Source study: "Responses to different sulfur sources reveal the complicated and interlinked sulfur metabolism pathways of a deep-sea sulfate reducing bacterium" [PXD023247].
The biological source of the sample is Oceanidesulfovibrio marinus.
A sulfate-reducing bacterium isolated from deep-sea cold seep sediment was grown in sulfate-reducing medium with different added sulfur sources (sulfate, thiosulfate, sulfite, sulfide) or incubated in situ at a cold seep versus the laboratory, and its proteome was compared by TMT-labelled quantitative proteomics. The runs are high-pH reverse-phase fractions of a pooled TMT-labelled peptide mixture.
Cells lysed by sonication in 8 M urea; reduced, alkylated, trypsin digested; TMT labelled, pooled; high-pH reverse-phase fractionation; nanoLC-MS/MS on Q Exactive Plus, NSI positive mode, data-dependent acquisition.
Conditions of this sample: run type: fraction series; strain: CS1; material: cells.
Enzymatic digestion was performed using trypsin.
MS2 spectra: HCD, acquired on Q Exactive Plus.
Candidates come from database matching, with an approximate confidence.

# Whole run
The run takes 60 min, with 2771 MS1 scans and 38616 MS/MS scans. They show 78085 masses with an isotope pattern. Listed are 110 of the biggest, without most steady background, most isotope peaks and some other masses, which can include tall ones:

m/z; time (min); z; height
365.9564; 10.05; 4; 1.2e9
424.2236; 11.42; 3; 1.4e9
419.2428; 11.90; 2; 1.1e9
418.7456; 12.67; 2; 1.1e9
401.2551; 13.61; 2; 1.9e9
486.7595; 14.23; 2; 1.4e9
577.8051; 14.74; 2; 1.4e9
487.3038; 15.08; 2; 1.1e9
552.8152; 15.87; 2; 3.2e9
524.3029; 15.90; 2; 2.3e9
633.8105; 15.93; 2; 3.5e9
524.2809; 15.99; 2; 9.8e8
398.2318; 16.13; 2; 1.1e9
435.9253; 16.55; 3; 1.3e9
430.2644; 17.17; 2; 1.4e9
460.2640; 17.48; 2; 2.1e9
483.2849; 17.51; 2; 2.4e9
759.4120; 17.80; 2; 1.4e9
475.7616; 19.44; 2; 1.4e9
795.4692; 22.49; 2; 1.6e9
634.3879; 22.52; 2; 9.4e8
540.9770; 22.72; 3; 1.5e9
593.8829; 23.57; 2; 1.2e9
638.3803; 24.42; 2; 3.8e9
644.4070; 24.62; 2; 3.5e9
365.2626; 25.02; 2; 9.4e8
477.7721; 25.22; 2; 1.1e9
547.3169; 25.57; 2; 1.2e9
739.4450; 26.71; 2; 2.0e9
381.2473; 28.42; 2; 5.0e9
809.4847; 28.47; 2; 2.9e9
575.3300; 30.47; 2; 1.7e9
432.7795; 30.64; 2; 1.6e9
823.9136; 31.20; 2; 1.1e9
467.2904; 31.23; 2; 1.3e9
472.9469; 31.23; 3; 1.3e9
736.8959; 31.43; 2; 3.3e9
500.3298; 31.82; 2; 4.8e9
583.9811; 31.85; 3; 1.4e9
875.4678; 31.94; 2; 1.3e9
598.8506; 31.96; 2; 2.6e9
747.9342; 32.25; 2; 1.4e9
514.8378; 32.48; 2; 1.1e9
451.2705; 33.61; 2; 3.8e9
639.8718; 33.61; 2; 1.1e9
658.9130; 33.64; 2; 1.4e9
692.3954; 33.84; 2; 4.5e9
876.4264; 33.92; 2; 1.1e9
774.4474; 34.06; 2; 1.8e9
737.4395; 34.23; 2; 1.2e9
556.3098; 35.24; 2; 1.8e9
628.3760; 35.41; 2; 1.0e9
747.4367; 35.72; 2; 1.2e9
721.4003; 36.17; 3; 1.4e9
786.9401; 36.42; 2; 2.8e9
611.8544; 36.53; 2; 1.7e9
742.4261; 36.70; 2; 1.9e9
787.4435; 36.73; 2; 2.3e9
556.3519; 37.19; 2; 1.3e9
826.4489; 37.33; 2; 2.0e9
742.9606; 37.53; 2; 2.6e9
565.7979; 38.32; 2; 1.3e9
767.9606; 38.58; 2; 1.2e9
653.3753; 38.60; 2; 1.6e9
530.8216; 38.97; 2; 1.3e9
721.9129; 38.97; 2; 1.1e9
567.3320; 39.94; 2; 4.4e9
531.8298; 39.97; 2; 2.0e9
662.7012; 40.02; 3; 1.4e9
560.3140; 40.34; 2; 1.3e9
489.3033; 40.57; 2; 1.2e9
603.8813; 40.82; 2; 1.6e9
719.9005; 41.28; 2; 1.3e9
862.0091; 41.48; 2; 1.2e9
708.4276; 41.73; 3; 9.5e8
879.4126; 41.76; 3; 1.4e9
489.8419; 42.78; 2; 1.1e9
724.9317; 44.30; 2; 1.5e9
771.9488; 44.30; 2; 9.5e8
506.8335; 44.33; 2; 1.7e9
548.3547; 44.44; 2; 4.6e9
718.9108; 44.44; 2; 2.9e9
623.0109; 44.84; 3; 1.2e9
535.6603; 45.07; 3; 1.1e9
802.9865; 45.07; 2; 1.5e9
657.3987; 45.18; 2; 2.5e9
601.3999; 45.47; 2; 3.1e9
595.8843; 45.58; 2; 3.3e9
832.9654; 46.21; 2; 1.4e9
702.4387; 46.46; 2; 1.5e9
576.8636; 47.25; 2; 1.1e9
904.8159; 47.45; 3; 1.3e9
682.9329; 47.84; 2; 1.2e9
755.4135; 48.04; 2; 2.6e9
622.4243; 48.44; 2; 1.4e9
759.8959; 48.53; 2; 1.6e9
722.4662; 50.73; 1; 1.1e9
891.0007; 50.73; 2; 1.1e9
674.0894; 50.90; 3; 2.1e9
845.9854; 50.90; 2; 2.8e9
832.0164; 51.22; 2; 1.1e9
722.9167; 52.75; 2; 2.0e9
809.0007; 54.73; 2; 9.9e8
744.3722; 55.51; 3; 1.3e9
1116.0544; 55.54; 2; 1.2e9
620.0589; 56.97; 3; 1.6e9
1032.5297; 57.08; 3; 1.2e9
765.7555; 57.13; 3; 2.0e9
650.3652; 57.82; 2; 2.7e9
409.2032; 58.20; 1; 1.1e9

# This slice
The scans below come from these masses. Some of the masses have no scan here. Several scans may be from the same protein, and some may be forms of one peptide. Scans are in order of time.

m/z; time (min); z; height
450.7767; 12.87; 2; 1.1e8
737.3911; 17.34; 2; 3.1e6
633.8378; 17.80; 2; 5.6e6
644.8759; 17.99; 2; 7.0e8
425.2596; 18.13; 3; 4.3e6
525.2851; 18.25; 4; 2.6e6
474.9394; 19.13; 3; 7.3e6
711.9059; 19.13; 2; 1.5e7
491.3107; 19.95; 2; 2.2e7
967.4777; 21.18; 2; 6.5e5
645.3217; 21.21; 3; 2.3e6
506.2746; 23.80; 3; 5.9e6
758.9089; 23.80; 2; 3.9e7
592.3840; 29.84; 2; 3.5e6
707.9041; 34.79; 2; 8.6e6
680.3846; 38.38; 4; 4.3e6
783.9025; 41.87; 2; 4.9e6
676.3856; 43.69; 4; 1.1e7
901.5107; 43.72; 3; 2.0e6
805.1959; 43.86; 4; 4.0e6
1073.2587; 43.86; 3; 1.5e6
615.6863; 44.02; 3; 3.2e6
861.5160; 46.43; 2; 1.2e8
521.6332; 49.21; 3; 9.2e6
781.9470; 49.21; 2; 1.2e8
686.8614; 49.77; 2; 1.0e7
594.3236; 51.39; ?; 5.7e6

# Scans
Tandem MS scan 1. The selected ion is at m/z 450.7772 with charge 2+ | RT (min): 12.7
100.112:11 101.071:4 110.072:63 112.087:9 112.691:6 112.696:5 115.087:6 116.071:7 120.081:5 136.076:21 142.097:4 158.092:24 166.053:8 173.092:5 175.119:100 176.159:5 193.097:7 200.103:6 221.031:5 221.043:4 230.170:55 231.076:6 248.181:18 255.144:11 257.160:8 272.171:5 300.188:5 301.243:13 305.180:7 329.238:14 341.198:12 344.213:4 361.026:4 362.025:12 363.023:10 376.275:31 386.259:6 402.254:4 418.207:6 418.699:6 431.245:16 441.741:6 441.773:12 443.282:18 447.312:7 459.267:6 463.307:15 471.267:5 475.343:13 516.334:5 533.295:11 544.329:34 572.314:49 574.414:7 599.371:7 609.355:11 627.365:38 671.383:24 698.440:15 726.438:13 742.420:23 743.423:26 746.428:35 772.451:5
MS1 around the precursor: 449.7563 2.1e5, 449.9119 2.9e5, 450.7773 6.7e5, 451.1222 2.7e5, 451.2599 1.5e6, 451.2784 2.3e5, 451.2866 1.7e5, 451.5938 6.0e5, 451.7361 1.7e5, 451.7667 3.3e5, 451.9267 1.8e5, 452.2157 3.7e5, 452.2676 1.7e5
Shortlist:
1) [TMT6plex]-VGGPSVR [0.90]
Identified fragments: 112.087 Imm-R-NH3 | 158.092 y1-NH3 | 175.119 y1 | 230.170 cleaved tag | 257.160 y2-NH3 | 301.243 a1 | 329.238 b1 | 386.259 b2 | 441.773 parent-H2O++ | 443.282 b3 | 572.314 y6 | 599.371 a5 | 609.355 b5-H2O | 627.365 b5 | 698.440 a6 | 726.438 b6

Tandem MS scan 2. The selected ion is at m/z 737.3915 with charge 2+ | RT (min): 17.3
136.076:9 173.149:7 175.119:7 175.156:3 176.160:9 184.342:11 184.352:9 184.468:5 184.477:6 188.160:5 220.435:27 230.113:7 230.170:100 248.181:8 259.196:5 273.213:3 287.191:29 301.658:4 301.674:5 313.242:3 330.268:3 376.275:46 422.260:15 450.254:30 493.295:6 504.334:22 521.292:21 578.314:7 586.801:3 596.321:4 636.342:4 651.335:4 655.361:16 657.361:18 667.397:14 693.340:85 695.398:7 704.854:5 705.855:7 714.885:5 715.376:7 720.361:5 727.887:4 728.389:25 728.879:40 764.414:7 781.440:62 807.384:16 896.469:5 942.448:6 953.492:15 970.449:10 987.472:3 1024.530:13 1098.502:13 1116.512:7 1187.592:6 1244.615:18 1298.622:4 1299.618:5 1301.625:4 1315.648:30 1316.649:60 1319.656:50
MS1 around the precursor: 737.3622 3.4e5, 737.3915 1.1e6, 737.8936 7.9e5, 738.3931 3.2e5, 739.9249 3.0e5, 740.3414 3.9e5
Shortlist:
1) [TMT6plex]-GYAGDNYQK[TMT6plex] [0.99]
Identified fragments: 136.076 Imm-Y | 230.170 cleaved tag | 259.196 a1 | 287.191 b1 | 376.275 y1 | 422.260 a2 | 450.254 b2 | 493.295 a3 | 504.334 y2 | 521.292 b3 | 578.314 b4 | 667.397 y3 | 693.340 b5 | 728.389 parent-H2O++ | 728.879 parent-NH3++ | 764.414 y4-NH3 | 781.440 y4 | 807.384 b6 | 896.469 y5 | 942.448 a7 | 953.492 y6 | 970.449 b7 | 1024.530 y7 | 1098.502 b8 | 1187.592 y8

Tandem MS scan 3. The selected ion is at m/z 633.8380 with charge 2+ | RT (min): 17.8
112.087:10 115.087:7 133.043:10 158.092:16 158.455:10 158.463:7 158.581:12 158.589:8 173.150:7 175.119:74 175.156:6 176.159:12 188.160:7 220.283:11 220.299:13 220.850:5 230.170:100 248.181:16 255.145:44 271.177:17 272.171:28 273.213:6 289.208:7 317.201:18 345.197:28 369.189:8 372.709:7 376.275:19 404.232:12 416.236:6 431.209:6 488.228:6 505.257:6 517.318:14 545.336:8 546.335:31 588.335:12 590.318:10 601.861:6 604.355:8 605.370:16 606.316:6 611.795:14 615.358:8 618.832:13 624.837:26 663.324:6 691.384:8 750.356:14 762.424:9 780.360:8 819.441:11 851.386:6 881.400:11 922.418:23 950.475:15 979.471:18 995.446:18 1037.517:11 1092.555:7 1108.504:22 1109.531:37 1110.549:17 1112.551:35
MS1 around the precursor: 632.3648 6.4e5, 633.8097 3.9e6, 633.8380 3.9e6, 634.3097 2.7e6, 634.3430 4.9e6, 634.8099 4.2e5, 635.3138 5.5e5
Shortlist:
1) [TMT6plex]-NSM[Oxidation]TALSAAR [0.75]
Identified fragments: 112.087 Imm-R-NH3 | 158.092 y1-NH3 | 175.119 y1 | 230.170 cleaved tag | 345.197 y7++ | 404.232 y4 | 517.318 y5 | 588.335 y6 | 624.837 parent-H2O++ | 750.356 b5 | 950.475 b7 | 1092.555 b9

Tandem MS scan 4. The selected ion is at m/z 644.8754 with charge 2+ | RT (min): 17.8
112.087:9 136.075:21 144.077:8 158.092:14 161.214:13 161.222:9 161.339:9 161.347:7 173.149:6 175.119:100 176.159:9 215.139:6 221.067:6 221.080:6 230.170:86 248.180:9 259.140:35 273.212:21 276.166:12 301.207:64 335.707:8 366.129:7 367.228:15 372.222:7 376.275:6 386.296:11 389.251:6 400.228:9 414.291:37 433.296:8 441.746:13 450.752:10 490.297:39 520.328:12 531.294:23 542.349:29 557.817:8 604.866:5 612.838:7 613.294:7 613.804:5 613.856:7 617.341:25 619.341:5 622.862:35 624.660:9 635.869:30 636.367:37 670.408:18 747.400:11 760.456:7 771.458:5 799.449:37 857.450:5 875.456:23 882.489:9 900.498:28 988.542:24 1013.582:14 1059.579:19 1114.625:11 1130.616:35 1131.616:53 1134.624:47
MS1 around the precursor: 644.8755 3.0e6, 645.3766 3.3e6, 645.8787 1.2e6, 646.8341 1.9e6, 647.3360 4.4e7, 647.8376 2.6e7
Shortlist:
1) [TMT6plex]-AIQQETITR [0.99]
Identified fragments: 112.087 Imm-R-NH3 | 158.092 y1-NH3 | 175.119 y1 | 215.139 internal TI | 230.170 cleaved tag | 259.140 y2-NH3 | 273.212 a1 | 276.166 y2 | 301.207 b1 | 372.222 y3-NH3 | 386.296 a2 | 389.251 y3 | 414.291 b2 | 490.297 y4 | 542.349 b3 | 619.341 y5 | 635.869 parent-H2O++ | 636.367 parent-NH3++ | 670.408 b4 | 747.400 y6 | 771.458 a5 | 799.449 b5 | 857.450 y7-H2O | 875.456 y7 | 882.489 b6-H2O | 900.498 b6 | 988.542 y8 | 1013.582 b7 | 1114.625 b8

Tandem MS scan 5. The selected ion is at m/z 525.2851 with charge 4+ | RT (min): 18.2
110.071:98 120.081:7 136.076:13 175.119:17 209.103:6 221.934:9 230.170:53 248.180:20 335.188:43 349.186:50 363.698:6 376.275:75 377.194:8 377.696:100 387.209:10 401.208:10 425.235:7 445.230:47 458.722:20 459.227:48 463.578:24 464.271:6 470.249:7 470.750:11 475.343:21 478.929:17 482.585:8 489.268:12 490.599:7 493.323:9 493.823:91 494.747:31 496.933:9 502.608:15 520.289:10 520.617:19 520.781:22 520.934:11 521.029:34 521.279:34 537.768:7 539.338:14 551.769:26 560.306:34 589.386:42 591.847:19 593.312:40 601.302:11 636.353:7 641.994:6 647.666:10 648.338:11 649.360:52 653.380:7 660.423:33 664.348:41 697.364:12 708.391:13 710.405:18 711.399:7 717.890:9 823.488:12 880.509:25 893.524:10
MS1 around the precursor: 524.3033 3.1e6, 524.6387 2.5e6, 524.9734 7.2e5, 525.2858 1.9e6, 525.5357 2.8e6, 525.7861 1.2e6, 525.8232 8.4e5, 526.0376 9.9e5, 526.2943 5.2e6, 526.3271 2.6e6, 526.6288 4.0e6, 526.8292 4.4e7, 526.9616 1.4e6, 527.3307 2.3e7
Shortlist:
1) [TMT6plex]-SFEAHDK[TMT6plex]DGNYK[TMT6plex] [0.99]
Identified fragments: 110.071 Imm-H | 120.081 Imm-F | 136.076 Imm-Y | 230.170 cleaved tag | 376.275 y1 | 401.208 b5++ | 425.235 b7+++ | 458.722 b6++ | 463.578 b8+++ | 464.271 b2 | 478.929 y8+++ | 482.585 b9+++ | 502.608 y9+++ | 520.781 parent-H2O++++ | 521.029 parent-NH3++++ | 521.279 parent-NH3++++ 13C | 539.338 y2 | 591.847 y6++ | 593.312 b3 | 636.353 y3-NH3 | 649.360 y7++ | 653.380 y3 | 664.348 b4 | 710.405 y4 | 717.890 y8++

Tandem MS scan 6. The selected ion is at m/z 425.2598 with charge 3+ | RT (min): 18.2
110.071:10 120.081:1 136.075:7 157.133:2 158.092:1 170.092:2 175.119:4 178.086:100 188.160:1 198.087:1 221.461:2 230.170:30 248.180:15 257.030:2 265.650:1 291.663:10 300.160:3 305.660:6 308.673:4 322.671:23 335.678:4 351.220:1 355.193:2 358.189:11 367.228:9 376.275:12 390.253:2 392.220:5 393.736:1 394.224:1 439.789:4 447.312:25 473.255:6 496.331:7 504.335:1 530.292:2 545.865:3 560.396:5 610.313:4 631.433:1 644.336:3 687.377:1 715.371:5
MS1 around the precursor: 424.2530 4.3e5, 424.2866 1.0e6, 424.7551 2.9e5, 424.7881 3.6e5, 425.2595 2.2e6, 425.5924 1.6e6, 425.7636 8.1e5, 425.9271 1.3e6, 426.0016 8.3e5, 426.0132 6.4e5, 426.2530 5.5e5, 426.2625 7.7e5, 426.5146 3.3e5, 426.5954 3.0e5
Shortlist: not identified

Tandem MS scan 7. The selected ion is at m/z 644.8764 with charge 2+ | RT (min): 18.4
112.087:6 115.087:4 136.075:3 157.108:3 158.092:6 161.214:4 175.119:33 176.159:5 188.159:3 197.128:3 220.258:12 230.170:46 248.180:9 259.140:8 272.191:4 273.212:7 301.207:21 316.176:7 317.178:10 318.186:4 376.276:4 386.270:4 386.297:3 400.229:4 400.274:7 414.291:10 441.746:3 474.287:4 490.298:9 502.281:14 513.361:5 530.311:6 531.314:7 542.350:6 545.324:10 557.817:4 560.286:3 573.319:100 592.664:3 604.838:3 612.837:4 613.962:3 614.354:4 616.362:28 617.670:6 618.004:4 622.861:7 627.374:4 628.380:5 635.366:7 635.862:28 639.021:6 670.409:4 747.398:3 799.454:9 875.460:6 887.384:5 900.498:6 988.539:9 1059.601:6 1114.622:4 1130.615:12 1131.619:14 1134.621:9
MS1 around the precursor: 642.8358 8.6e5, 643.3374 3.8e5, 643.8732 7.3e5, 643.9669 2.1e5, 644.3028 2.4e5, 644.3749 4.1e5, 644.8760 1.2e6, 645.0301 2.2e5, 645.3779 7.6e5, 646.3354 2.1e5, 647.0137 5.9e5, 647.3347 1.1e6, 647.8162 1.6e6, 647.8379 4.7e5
Same precursor as scan 4. The peaks in common include that scan's b5, b6, b8, y1, y4, y6, y7 and y8.
Shortlist:
1) [TMT6plex]-AIQQETITR [0.99]
Identified fragments: 112.087 Imm-R-NH3 | 157.108 y1-H2O | 158.092 y1-NH3 | 175.119 y1 | 230.170 cleaved tag | 259.140 y2-NH3 | 273.212 a1 | 301.207 b1 | 386.297 a2 | 414.291 b2 | 490.298 y4 | 542.350 b3 | 670.409 b4 | 747.398 y6 | 799.454 b5 | 875.460 y7 | 900.498 b6 | 988.539 y8 | 1114.622 b8

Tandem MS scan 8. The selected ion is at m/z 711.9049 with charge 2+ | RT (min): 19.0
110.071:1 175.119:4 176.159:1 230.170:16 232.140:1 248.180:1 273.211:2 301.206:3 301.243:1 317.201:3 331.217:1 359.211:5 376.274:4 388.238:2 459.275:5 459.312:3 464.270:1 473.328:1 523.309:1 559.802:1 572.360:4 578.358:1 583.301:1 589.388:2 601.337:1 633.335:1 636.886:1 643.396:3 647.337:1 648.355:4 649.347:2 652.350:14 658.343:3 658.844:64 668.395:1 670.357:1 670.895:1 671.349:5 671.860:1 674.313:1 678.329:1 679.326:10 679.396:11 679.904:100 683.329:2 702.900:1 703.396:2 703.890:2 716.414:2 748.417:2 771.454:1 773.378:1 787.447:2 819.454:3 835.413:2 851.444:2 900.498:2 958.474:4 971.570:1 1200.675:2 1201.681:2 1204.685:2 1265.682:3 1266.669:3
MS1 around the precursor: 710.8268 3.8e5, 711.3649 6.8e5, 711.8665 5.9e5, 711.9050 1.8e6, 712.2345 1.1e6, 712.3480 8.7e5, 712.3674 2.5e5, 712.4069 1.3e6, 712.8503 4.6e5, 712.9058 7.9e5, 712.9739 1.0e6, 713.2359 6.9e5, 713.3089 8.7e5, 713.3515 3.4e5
Shortlist:
1) [TMT6plex]-SAALAQEM[Oxidation]K[TMT6plex] [0.90]
Identified fragments: 230.170 cleaved tag | 317.201 b1 | 376.274 y1 | 388.238 b2 | 459.275 b3 | 459.312 y2-CH4SO | 523.309 y2 | 572.360 b4 | 643.396 b5 | 652.350 y3 | 679.904 parent-CH4SO++ | 702.900 parent-H2O++ | 703.396 parent-NH3++ | 716.414 y4-CH4SO | 771.454 b6 | 787.447 y5-CH4SO | 851.444 y5 | 900.498 b7 | 971.570 y7-CH4SO

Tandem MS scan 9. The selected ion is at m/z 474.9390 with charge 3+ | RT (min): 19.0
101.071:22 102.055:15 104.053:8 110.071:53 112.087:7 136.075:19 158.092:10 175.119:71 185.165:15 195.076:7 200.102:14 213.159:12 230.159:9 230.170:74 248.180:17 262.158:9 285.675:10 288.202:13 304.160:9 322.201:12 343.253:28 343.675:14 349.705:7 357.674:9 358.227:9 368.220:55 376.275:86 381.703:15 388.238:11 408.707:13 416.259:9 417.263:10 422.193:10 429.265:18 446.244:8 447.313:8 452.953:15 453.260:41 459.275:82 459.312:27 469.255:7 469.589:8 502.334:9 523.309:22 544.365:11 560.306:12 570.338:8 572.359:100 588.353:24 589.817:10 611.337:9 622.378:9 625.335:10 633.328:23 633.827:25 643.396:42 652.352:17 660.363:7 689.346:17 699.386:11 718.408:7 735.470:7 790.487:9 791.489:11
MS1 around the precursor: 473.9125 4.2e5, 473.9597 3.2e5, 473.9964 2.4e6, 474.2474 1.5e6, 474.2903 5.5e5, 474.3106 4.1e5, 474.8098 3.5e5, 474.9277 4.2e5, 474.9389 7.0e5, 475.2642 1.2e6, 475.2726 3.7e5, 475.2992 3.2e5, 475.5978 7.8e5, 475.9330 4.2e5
The same neutral mass as scan 8, at another charge and at about the same time. Shared peaks include scan 8's b2, b3, b4, b5, y1, y2 and y3.
Shortlist:
1) [TMT6plex]-SAALAQEM[Oxidation]K[TMT6plex] [0.99]
Identified fragments: 101.071 Imm-Q | 102.055 Imm-E | 104.053 Imm-M | 230.159 y2-CH4SO++ | 230.170 cleaved tag | 262.158 y2++ | 376.275 y1 | 381.703 y4-H2O++ | 388.238 b2 | 459.275 b3 | 459.312 y2-CH4SO | 523.309 y2 | 544.365 a4 | 572.359 b4 | 588.353 y3-CH4SO | 643.396 b5 | 652.352 y3

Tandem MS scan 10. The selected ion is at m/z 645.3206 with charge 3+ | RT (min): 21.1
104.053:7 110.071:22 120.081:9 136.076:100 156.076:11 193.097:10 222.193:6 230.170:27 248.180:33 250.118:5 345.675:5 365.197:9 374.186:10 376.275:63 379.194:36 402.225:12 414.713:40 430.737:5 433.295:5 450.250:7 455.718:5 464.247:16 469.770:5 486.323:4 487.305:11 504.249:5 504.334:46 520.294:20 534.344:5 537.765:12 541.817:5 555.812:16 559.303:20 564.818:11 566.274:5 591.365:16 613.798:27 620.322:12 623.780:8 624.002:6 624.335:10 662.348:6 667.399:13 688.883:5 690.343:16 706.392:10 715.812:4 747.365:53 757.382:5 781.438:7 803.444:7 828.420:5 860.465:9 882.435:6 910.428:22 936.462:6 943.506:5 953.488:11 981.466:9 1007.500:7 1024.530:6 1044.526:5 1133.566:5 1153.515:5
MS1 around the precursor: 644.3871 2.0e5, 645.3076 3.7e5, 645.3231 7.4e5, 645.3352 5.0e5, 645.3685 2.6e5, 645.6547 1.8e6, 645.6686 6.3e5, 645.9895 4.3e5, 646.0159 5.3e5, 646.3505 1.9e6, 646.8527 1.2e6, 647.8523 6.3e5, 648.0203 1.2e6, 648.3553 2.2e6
Against scan 2, this peptide measures about 460.17 Da heavier. Shared peaks include scan 2's y1, y2, y3, y4, y6 and y7. Moved by the same mass: that scan's b1 to 747.365 (b6 here), b2 to 910.428 (b7 here), b3 to 981.466 (b8 here), b5 to 1153.515 (b10 here).
Shortlist:
1) [TMT6plex]-GQSGMGYAGDNYQK[TMT6plex] [0.99]
Identified fragments: 104.053 Imm-M | 136.076 Imm-Y | 230.170 cleaved tag | 376.275 y1 | 486.323 y2-H2O | 487.305 y2-NH3 | 504.249 y7-NH3++ | 504.334 y2 | 559.303 b4 | 613.798 y9-H2O++ | 662.348 a5 | 667.399 y3 | 690.343 b5 | 747.365 b6 | 781.438 y4 | 882.435 a7 | 910.428 b7 | 936.462 y6-NH3 | 953.488 y6 | 981.466 b8 | 1007.500 y7-NH3 | 1024.530 y7 | 1153.515 b10

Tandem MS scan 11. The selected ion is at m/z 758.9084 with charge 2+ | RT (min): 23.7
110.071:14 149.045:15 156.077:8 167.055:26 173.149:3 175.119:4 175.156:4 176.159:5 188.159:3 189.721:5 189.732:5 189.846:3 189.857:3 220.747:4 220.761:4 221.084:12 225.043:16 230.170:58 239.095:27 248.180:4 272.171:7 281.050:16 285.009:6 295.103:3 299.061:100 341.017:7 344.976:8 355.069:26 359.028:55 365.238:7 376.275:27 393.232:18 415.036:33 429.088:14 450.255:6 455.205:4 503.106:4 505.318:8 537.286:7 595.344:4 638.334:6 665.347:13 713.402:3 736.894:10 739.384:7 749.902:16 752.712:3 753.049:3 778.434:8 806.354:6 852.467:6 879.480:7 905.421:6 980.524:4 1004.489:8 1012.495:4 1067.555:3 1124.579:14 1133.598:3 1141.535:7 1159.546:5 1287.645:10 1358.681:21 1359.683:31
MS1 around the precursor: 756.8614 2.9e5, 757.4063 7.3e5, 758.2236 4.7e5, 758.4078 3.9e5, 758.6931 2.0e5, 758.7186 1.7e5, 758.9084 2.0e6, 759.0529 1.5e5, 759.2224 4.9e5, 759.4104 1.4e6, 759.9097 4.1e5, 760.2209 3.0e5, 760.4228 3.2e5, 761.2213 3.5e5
Shortlist:
1) [TMT6plex]-YGSTTLC[Carbamidomethyl]EK[TMT6plex] [0.99]
Identified fragments: 230.170 cleaved tag | 365.238 a1 | 376.275 y1 | 393.232 b1 | 450.255 b2 | 505.318 y2 | 537.286 b3 | 638.334 b4 | 665.347 y3 | 739.384 b5 | 749.902 parent-H2O++ | 778.434 y4 | 852.467 b6 | 879.480 y5 | 980.524 y6 | 1012.495 b7 | 1067.555 y7 | 1124.579 y8 | 1141.535 b8

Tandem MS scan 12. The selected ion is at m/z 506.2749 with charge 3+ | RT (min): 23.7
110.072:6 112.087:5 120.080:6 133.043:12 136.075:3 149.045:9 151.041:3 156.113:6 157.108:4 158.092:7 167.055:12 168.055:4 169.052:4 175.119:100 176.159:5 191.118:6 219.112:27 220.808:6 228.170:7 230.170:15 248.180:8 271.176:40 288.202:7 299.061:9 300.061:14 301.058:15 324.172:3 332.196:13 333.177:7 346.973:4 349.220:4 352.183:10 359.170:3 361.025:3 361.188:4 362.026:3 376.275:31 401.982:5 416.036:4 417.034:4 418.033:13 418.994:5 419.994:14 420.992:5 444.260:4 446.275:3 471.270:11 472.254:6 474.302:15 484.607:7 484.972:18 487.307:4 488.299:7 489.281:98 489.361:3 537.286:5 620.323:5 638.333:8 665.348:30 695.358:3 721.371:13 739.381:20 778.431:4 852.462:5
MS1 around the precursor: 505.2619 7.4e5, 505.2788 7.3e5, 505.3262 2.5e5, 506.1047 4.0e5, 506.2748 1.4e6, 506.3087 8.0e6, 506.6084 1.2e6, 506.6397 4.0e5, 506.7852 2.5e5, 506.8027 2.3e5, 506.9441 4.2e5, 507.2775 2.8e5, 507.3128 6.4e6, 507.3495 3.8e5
Same neutral mass as scan 11, at another charge and at about the same time. Shared peaks include that scan's b3, b4, b5, b6, y1, y3 and y4.
Shortlist:
1) [TMT6plex]-YGSTTLC[Carbamidomethyl]EK[TMT6plex] [0.99]
Identified fragments: 133.043 Imm-C(cam) | 136.075 Imm-Y | 230.170 cleaved tag | 324.172 y3-H2O++ | 333.177 y3++ | 376.275 y1 | 487.307 y2-H2O | 537.286 b3 | 620.323 b4-H2O | 638.333 b4 | 665.348 y3 | 721.371 b5-H2O | 739.381 b5 | 778.431 y4 | 852.462 b6

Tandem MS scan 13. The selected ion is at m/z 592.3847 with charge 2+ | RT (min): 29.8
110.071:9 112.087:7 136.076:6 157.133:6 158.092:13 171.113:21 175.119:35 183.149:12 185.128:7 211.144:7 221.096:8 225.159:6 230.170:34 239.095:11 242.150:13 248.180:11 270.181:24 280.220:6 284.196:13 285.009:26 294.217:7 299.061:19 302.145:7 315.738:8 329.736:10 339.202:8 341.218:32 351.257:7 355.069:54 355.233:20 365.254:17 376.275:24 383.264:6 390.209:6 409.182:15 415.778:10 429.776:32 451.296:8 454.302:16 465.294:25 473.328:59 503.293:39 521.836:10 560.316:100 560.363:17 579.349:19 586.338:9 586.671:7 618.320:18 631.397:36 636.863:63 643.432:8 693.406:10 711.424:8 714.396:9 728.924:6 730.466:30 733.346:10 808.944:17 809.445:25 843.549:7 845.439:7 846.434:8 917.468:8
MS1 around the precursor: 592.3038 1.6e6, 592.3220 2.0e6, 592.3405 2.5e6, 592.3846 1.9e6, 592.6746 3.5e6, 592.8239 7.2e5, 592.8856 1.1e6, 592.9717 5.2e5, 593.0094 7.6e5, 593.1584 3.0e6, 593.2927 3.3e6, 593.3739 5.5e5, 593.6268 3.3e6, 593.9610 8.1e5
Shortlist:
1) VAVAIVASPK[TMT6plex] [0.99]
Identified fragments: 171.113 b2 | 230.170 cleaved tag | 242.150 internal AVA | 270.181 b3 | 284.196 internal VAI | 341.218 b4 | 355.233 internal AVAI | 376.275 y1 | 383.264 internal VAIV | 454.302 b5 | 473.328 y2 | 560.363 y3 | 631.397 y4 | 730.466 y5 | 843.549 y6

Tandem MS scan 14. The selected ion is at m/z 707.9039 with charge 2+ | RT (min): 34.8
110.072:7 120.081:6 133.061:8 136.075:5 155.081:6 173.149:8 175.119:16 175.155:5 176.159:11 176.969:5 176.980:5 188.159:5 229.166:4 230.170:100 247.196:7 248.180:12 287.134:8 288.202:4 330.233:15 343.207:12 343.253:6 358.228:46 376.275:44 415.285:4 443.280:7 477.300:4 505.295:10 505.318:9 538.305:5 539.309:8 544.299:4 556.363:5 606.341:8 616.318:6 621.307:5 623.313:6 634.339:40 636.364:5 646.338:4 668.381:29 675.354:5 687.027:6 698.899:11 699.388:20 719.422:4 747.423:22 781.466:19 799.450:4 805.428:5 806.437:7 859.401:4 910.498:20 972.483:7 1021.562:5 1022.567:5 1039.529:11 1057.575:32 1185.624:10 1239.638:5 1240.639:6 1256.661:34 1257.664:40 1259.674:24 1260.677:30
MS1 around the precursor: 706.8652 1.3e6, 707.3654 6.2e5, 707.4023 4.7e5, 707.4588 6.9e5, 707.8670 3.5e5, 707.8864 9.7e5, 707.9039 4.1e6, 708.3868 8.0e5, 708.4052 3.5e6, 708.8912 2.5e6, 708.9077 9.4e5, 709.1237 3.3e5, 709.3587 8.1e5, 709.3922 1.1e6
Shortlist:
1) [TMT6plex]-QFEIYEK[TMT6plex] [0.99]
Identified fragments: 120.081 Imm-F | 136.075 Imm-Y | 230.170 cleaved tag | 330.233 a1 | 358.228 b1 | 376.275 y1 | 477.300 a2 | 505.295 b2 | 505.318 y2 | 606.341 a3 | 634.339 b3 | 668.381 y3 | 698.899 parent-H2O++ | 699.388 parent-NH3++ | 747.423 b4 | 781.466 y4 | 1039.529 b6 | 1057.575 y6

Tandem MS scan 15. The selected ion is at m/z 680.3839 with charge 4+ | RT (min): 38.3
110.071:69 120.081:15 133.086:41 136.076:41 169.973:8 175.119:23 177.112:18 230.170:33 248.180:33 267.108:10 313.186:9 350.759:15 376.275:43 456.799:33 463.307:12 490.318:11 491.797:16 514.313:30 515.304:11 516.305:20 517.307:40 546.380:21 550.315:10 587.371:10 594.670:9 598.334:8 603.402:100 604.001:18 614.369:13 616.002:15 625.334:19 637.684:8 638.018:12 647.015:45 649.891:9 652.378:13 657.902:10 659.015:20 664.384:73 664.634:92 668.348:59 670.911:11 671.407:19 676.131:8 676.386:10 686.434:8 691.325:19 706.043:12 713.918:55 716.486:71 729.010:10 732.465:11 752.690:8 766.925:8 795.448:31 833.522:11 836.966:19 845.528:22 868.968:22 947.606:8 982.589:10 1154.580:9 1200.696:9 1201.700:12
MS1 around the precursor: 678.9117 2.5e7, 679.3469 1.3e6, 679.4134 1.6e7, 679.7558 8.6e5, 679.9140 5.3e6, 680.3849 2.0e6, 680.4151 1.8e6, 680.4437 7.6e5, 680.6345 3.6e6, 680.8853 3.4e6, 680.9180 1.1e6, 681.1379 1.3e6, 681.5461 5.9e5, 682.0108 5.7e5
Shortlist:
1) [TMT6plex]-K[TMT6plex]LPDDLSAQYM[Oxidation]HEIGGLK[TMT6plex] [0.99]
Identified fragments: 110.071 Imm-H | 136.076 Imm-Y | 230.170 cleaved tag | 267.108 internal HE | 350.759 b2++ | 376.275 y1 | 456.799 b4++ | 491.797 y7++ | 514.313 b5++ | 546.380 y3 | 603.402 y4 | 614.369 b7++ | 625.334 b12+++ | 649.891 b8++ | 664.384 parent-CH4SO++++ | 664.634 parent-CH4SO++++ 13C | 668.348 b13+++ | 676.131 parent-NH3++++ | 676.386 parent-NH3++++ 13C | 706.043 b14+++ | 713.918 b9++ | 716.486 y5 | 795.448 b10++ | 845.528 y6 | 868.968 b11++ | 982.589 y7

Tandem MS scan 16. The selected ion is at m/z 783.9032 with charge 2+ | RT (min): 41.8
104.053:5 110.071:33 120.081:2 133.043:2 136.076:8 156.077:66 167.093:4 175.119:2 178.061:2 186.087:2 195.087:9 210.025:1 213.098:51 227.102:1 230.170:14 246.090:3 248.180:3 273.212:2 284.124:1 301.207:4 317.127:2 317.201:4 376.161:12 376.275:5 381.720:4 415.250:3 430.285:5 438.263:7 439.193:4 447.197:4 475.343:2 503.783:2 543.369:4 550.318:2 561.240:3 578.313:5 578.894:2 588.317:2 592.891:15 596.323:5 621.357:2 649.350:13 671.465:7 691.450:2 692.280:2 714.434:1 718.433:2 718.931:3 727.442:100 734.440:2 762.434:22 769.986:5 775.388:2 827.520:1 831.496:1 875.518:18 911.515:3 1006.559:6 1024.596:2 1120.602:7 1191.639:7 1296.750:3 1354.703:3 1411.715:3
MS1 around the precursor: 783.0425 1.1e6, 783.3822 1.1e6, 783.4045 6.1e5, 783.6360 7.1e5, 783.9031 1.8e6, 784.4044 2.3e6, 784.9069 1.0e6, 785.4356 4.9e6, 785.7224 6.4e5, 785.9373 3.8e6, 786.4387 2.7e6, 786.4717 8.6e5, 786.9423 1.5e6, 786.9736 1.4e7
Shortlist:
1) [TMT6plex]-ANYALLMNAYGH [0.99]
Identified fragments: 104.053 Imm-M | 110.071 Imm-H | 136.076 Imm-Y | 156.077 y1 | 186.087 internal NA | 195.087 y2-H2O | 213.098 y2 | 230.170 cleaved tag | 246.090 internal MN | 273.212 a1 | 301.207 b1 | 317.127 internal MNA | 376.161 y3 | 415.250 b2 | 447.197 y4 | 550.318 a3 | 561.240 y5 | 578.313 b3 | 621.357 a4 | 649.350 b4 | 692.280 y6 | 734.440 a5 | 762.434 b5 | 775.388 parent-NH3++ | 875.518 b6 | 1006.559 b7 | 1120.602 b8 | 1191.639 b9 | 1354.703 b10 | 1411.715 b11

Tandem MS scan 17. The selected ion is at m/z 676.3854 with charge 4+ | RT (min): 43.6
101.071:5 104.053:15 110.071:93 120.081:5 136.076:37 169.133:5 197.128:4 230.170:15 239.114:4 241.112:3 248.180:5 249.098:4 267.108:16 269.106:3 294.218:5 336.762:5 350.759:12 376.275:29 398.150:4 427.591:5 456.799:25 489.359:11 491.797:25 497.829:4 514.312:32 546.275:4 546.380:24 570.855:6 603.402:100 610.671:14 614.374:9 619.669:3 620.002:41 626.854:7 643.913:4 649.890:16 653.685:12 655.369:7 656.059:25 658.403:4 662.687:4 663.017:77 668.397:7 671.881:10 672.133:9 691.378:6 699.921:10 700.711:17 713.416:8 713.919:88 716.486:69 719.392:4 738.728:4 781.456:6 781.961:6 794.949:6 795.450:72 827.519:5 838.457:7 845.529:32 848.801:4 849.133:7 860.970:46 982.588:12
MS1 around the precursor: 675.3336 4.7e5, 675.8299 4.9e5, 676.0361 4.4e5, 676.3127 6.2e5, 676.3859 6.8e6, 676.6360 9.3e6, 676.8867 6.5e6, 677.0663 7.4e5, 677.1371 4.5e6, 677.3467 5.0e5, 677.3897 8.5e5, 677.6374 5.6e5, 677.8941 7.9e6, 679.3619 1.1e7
Relative to scan 15, this peptide measures about 15.99 Da lighter. Shared peaks include that scan's b10++, y1, y3, y4, y5, y6, y7 and y7++. Moved by the same mass, divided by the ion's charge: scan 15's b11++ to 860.970, b12+++ to 620.002, b13+++ to 663.017, b14+++ to 700.711.
Shortlist:
1) [TMT6plex]-K[TMT6plex]LPDDLSAQYMHEIGGLK[TMT6plex] [0.99]
Identified fragments: 101.071 Imm-Q | 104.053 Imm-M | 110.071 Imm-H | 136.076 Imm-Y | 230.170 cleaved tag | 239.114 internal HE-CO | 241.112 internal MH-CO | 249.098 internal HE-H2O | 267.108 internal HE | 269.106 internal MH | 294.218 b1++ | 350.759 b2++ | 376.275 y1 | 398.150 internal MHE | 456.799 b4++ | 489.359 y2 | 491.797 y7++ | 514.312 b5++ | 546.380 y3 | 570.855 b6++ | 603.402 y4 | 614.374 b7++ | 620.002 b12+++ | 649.890 b8++ | 663.017 b13+++ | 671.881 parent-H2O++++ | 672.133 parent-NH3++++ | 700.711 b14+++ | 713.919 b9++ | 716.486 y5 | 738.728 b16+++ | 795.450 b10++ | 827.519 y6-H2O | 838.457 y13++ | 845.529 y6 | 860.970 b11++ | 982.588 y7

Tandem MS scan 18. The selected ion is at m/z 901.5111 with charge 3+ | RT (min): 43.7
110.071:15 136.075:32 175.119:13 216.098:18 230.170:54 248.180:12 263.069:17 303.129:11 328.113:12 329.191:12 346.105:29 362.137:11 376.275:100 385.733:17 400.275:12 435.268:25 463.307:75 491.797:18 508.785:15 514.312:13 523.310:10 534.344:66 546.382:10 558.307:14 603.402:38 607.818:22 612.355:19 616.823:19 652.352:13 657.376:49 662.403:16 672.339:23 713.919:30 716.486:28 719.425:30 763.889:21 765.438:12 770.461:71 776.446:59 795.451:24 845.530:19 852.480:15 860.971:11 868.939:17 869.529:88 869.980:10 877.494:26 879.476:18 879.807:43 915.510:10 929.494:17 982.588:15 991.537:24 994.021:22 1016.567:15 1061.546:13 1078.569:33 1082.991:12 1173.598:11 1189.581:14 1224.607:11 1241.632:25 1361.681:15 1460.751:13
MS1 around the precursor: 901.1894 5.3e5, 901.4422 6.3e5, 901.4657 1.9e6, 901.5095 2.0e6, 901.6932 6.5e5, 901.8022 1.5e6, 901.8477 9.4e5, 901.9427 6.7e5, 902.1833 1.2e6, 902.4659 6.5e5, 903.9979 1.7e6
Same neutral mass as scan 17, at another charge and at about the same time. Shared peaks include that scan's b11++, y1, y3, y4, y5, y6, y7 and y7++.
Shortlist:
1) [TMT6plex]-K[TMT6plex]LPDDLSAQYMHEIGGLK[TMT6plex] [0.99]
Identified fragments: 110.071 Imm-H | 136.075 Imm-Y | 230.170 cleaved tag | 328.113 internal PDD | 376.275 y1 | 491.797 y7++ | 514.312 b5++ | 546.382 y3 | 603.402 y4 | 713.919 b9++ | 716.486 y5 | 795.451 b10++ | 845.530 y6 | 860.971 b11++ | 929.494 b12++ | 982.588 y7 | 994.021 b13++
Probable second peptide in the scan: [TMT6plex]-DVNVLVM[Oxidation]DTEVYSNTGGQASK[TMT6plex]/3 at m/z 901.13, with 463.307 y2 | 534.344 y3 | 558.307 b3 | 657.376 b4 | 662.403 y4 | 719.425 y5 | 770.461 b5 | 776.446 y6 | 869.529 b6 | 877.494 y7 | 991.537 y8 | 1016.567 b7 | 1078.569 y9 | 1241.632 y10 | 1361.681 b10 | 1460.751 b11

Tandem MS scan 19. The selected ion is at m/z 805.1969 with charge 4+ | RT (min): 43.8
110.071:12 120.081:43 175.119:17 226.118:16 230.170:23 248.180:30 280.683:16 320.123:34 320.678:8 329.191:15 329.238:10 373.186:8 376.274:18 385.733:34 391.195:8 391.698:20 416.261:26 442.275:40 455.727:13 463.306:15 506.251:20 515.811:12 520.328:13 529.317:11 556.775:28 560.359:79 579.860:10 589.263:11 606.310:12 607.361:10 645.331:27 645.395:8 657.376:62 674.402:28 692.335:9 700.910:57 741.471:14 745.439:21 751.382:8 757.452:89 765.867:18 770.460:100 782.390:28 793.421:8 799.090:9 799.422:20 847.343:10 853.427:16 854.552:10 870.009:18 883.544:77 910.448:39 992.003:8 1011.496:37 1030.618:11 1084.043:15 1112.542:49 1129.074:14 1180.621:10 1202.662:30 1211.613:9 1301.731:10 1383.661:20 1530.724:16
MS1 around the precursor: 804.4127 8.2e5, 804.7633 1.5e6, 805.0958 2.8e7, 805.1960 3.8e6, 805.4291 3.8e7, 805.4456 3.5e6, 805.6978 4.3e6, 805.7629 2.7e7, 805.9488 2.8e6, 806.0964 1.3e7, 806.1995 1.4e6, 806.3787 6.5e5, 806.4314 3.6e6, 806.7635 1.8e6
Shortlist:
1) [TMT6plex]-K[TMT6plex]TLIEDNQLPQFTDEEIANPSK[TMT6plex] [0.90]
Identified fragments: 120.081 Imm-F | 230.170 cleaved tag | 280.683 y3++ | 329.191 y4-NH3++ | 373.186 internal PQF | 376.274 y1 | 463.306 y2 | 560.359 y3 | 579.860 b6++ | 589.263 internal PQFTD | 657.376 y4-NH3 | 674.402 y4 | 700.910 b8++ | 745.439 y5 | 757.452 b9++ | 870.009 b11++ | 1180.621 b16++
Probable second peptide in the scan: [TMT6plex]-VAEQLIFGDVTTGAHNDLQR/3 at m/z 805.09, with 175.119 y1 | 416.261 y3 | 529.317 b3 | 645.331 y5 | 770.460 b5 | 782.390 y6 | 853.427 y7 | 883.544 b6 | 910.448 y8 | 1011.496 y9 | 1030.618 b7 | 1112.542 y10 | 1202.662 b9 | 1211.613 y11 | 1301.731 b10 | 1383.661 y13 | 1530.724 y14

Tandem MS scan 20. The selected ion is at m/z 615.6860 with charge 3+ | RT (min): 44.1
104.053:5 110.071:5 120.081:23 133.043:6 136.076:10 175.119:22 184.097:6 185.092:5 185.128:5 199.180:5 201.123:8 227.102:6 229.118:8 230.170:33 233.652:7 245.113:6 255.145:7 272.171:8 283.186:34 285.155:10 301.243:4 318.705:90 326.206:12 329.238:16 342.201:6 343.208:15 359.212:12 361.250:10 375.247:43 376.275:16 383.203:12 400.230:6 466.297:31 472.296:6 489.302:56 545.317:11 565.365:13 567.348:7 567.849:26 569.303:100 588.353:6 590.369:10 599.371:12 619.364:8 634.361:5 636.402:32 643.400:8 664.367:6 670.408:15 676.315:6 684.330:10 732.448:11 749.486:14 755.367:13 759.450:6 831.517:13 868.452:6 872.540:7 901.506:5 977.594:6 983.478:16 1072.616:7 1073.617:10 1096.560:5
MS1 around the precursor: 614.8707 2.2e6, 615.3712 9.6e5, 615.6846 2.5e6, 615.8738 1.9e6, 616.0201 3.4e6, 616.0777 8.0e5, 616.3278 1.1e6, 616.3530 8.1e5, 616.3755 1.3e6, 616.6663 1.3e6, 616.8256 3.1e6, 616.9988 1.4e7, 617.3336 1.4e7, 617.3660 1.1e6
Shortlist:
1) [TMT6plex]-VHVALIDLADPEAPR [0.99]
Identified fragments: 110.071 Imm-H | 175.119 y1 | 185.128 internal AL | 201.123 internal ID-CO | 227.102 internal PE | 229.118 internal ID | 230.170 cleaved tag | 233.652 b2++ | 255.145 y2-NH3 | 272.171 y2 | 283.186 b3++ | 285.155 y5++ | 301.243 a1 | 318.705 b4++ | 329.238 b1 | 342.201 internal LID | 343.208 y3 | 375.247 b5++ | 466.297 b2 | 489.302 b7++ | 565.365 b3 | 569.303 y5 | 636.402 b4 | 684.330 y6 | 749.486 b5 | 755.367 y7 | 868.452 y8 | 977.594 b7 | 983.478 y9 | 1096.560 y10
Probable second peptide in the scan: [TMT6plex]-ELFIVPGAR/2 at m/z 615.87, with 400.230 y4 | 472.296 b2 | 619.364 b3 | 732.448 b4 | 759.450 y7 | 831.517 b5

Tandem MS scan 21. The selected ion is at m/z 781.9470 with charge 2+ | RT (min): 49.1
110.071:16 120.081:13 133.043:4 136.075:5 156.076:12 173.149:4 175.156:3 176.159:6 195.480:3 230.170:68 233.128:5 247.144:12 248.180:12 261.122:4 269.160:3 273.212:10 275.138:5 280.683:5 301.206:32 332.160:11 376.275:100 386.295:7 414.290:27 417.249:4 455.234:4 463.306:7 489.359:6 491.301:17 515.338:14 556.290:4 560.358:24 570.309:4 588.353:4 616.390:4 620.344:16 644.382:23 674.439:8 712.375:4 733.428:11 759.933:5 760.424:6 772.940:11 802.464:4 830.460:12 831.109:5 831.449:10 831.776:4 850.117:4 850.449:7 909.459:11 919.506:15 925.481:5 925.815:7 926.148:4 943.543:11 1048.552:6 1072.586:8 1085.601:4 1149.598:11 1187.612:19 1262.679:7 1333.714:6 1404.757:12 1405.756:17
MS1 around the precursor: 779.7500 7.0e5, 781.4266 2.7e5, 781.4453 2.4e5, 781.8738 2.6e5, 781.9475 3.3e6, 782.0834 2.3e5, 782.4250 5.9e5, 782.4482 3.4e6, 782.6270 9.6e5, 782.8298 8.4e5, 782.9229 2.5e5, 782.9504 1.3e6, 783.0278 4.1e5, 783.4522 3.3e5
Shortlist:
1) [TMT6plex]-ALTEWLEDK[TMT6plex] [0.99]
Identified fragments: 230.170 cleaved tag | 273.212 a1 | 301.206 b1 | 376.275 y1 | 386.295 a2 | 414.290 b2 | 491.301 y2 | 515.338 b3 | 616.390 a4 | 620.344 y3 | 644.382 b4 | 733.428 y4 | 772.940 parent-H2O++ | 802.464 a5 | 830.460 b5 | 919.506 y5 | 943.543 b6 | 1048.552 y6 | 1072.586 b7 | 1149.598 y7 | 1187.612 b8 | 1262.679 y8

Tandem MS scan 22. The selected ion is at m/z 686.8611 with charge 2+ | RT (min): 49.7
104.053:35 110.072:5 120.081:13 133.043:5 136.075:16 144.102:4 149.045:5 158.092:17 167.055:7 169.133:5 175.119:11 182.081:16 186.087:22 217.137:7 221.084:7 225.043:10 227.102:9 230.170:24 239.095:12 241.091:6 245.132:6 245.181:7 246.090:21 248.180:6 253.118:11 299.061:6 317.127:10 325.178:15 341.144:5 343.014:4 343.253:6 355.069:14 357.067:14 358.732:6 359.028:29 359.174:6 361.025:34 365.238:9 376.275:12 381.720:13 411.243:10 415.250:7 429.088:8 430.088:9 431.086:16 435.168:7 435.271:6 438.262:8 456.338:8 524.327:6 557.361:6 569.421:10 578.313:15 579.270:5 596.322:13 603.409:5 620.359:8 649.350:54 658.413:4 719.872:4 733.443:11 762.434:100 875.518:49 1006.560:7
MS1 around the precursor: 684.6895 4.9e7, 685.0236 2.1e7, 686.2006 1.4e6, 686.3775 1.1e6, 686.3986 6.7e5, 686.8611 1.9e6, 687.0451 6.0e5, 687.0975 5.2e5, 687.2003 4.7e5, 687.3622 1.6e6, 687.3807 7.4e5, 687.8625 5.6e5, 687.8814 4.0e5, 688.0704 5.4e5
Against scan 16, this peptide measures about 194.08 Da lighter. The peaks in common include scan 16's b2, b3, b4, b5, b6 and b7. Shifted by that mass: scan 16's y3 to 182.081 (y1 here), y4 to 253.118 (y2 here).
Shortlist:
1) [TMT6plex]-ANYALLMNAY [0.99]
Identified fragments: 104.053 Imm-M | 136.075 Imm-Y | 182.081 y1 | 230.170 cleaved tag | 253.118 y2 | 317.127 internal MNA | 359.174 internal LMN | 415.250 b2 | 578.313 b3 | 649.350 b4 | 762.434 b5 | 875.518 b6 | 1006.560 b7

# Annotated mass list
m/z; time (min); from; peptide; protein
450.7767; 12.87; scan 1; [TMT6plex]-VGGPSVR; DUF6844 domain-containing protein (A0ABX6NI89)
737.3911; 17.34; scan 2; [TMT6plex]-GYAGDNYQK[TMT6plex]; DUF6844 domain-containing protein (A0ABX6NI89)
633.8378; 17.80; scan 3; [TMT6plex]-NSM[Oxidation]TALSAAR (uncertain); beta-lactamase (A0A6P1ZGJ2), if the peptide is right
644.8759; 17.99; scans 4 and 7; [TMT6plex]-AIQQETITR; DUF6844 domain-containing protein (A0ABX6NI89)
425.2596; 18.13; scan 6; not assigned; -
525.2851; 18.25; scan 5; [TMT6plex]-SFEAHDK[TMT6plex]DGNYK[TMT6plex]; DUF6844 domain-containing protein (A0ABX6NI89)
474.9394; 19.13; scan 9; [TMT6plex]-SAALAQEM[Oxidation]K[TMT6plex]; DUF6844 domain-containing protein (A0ABX6NI89)
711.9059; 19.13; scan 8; [TMT6plex]-SAALAQEM[Oxidation]K[TMT6plex]; DUF6844 domain-containing protein (A0ABX6NI89)
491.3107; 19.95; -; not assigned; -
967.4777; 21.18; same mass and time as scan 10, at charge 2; [TMT6plex]-GQSGMGYAGDNYQK[TMT6plex]; DUF6844 domain-containing protein (A0ABX6NI89)
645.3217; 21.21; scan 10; [TMT6plex]-GQSGMGYAGDNYQK[TMT6plex]; DUF6844 domain-containing protein (A0ABX6NI89)
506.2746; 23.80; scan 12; [TMT6plex]-YGSTTLC[Carbamidomethyl]EK[TMT6plex]; Uncharacterized protein (A0A6P1ZBJ6)
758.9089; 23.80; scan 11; [TMT6plex]-YGSTTLC[Carbamidomethyl]EK[TMT6plex]; Uncharacterized protein (A0A6P1ZBJ6)
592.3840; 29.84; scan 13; VAVAIVASPK[TMT6plex]; DUF6844 domain-containing protein (A0ABX6NI89)
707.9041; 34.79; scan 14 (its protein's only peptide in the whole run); [TMT6plex]-QFEIYEK[TMT6plex]; Crp/Fnr family transcriptional regulator (A0A6P1ZLU0) (rests on one peptide)
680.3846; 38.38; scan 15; [TMT6plex]-K[TMT6plex]LPDDLSAQYM[Oxidation]HEIGGLK[TMT6plex]; Uncharacterized protein (A0A6P1ZBJ6)
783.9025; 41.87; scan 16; [TMT6plex]-ANYALLMNAYGH; DUF6844 domain-containing protein (A0ABX6NI89)
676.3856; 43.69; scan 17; [TMT6plex]-K[TMT6plex]LPDDLSAQYMHEIGGLK[TMT6plex]; Uncharacterized protein (A0A6P1ZBJ6)
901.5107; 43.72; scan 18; [TMT6plex]-K[TMT6plex]LPDDLSAQYMHEIGGLK[TMT6plex]; Uncharacterized protein (A0A6P1ZBJ6)
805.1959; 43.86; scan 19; [TMT6plex]-K[TMT6plex]TLIEDNQLPQFTDEEIANPSK[TMT6plex]; DUF6844 domain-containing protein (A0ABX6NI89)
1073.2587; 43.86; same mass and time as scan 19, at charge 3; [TMT6plex]-K[TMT6plex]TLIEDNQLPQFTDEEIANPSK[TMT6plex]; DUF6844 domain-containing protein (A0ABX6NI89)
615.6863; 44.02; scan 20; [TMT6plex]-VHVALIDLADPEAPR; beta-lactamase (A0A6P1ZGJ2)
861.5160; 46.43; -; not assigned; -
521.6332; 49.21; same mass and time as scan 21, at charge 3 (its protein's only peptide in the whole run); [TMT6plex]-ALTEWLEDK[TMT6plex]; Uncharacterized protein (A0A6P1ZE72) (rests on one peptide)
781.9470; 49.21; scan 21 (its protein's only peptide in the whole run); [TMT6plex]-ALTEWLEDK[TMT6plex]; Uncharacterized protein (A0A6P1ZE72) (rests on one peptide)
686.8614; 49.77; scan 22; [TMT6plex]-ANYALLMNAY; DUF6844 domain-containing protein (A0ABX6NI89)
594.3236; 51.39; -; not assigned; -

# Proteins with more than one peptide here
- Scans 1, 2, 4, 5, 7, 8, 9, 10, 13, 16, 19 and 22: 10 peptides of DUF6844 domain-containing protein (E8L03_15725, A0ABX6NI89). These scans cover residues 247-268, 313-321, 334-355, 377-383, 415-428, 446-457 and 539-547 of its 581 residues.
- Scans 11, 12, 15, 17 and 18: 2 peptides of Uncharacterized protein (DQK91_19975, A0A6P1ZBJ6). These scans cover residues 71-97 of its 116 residues.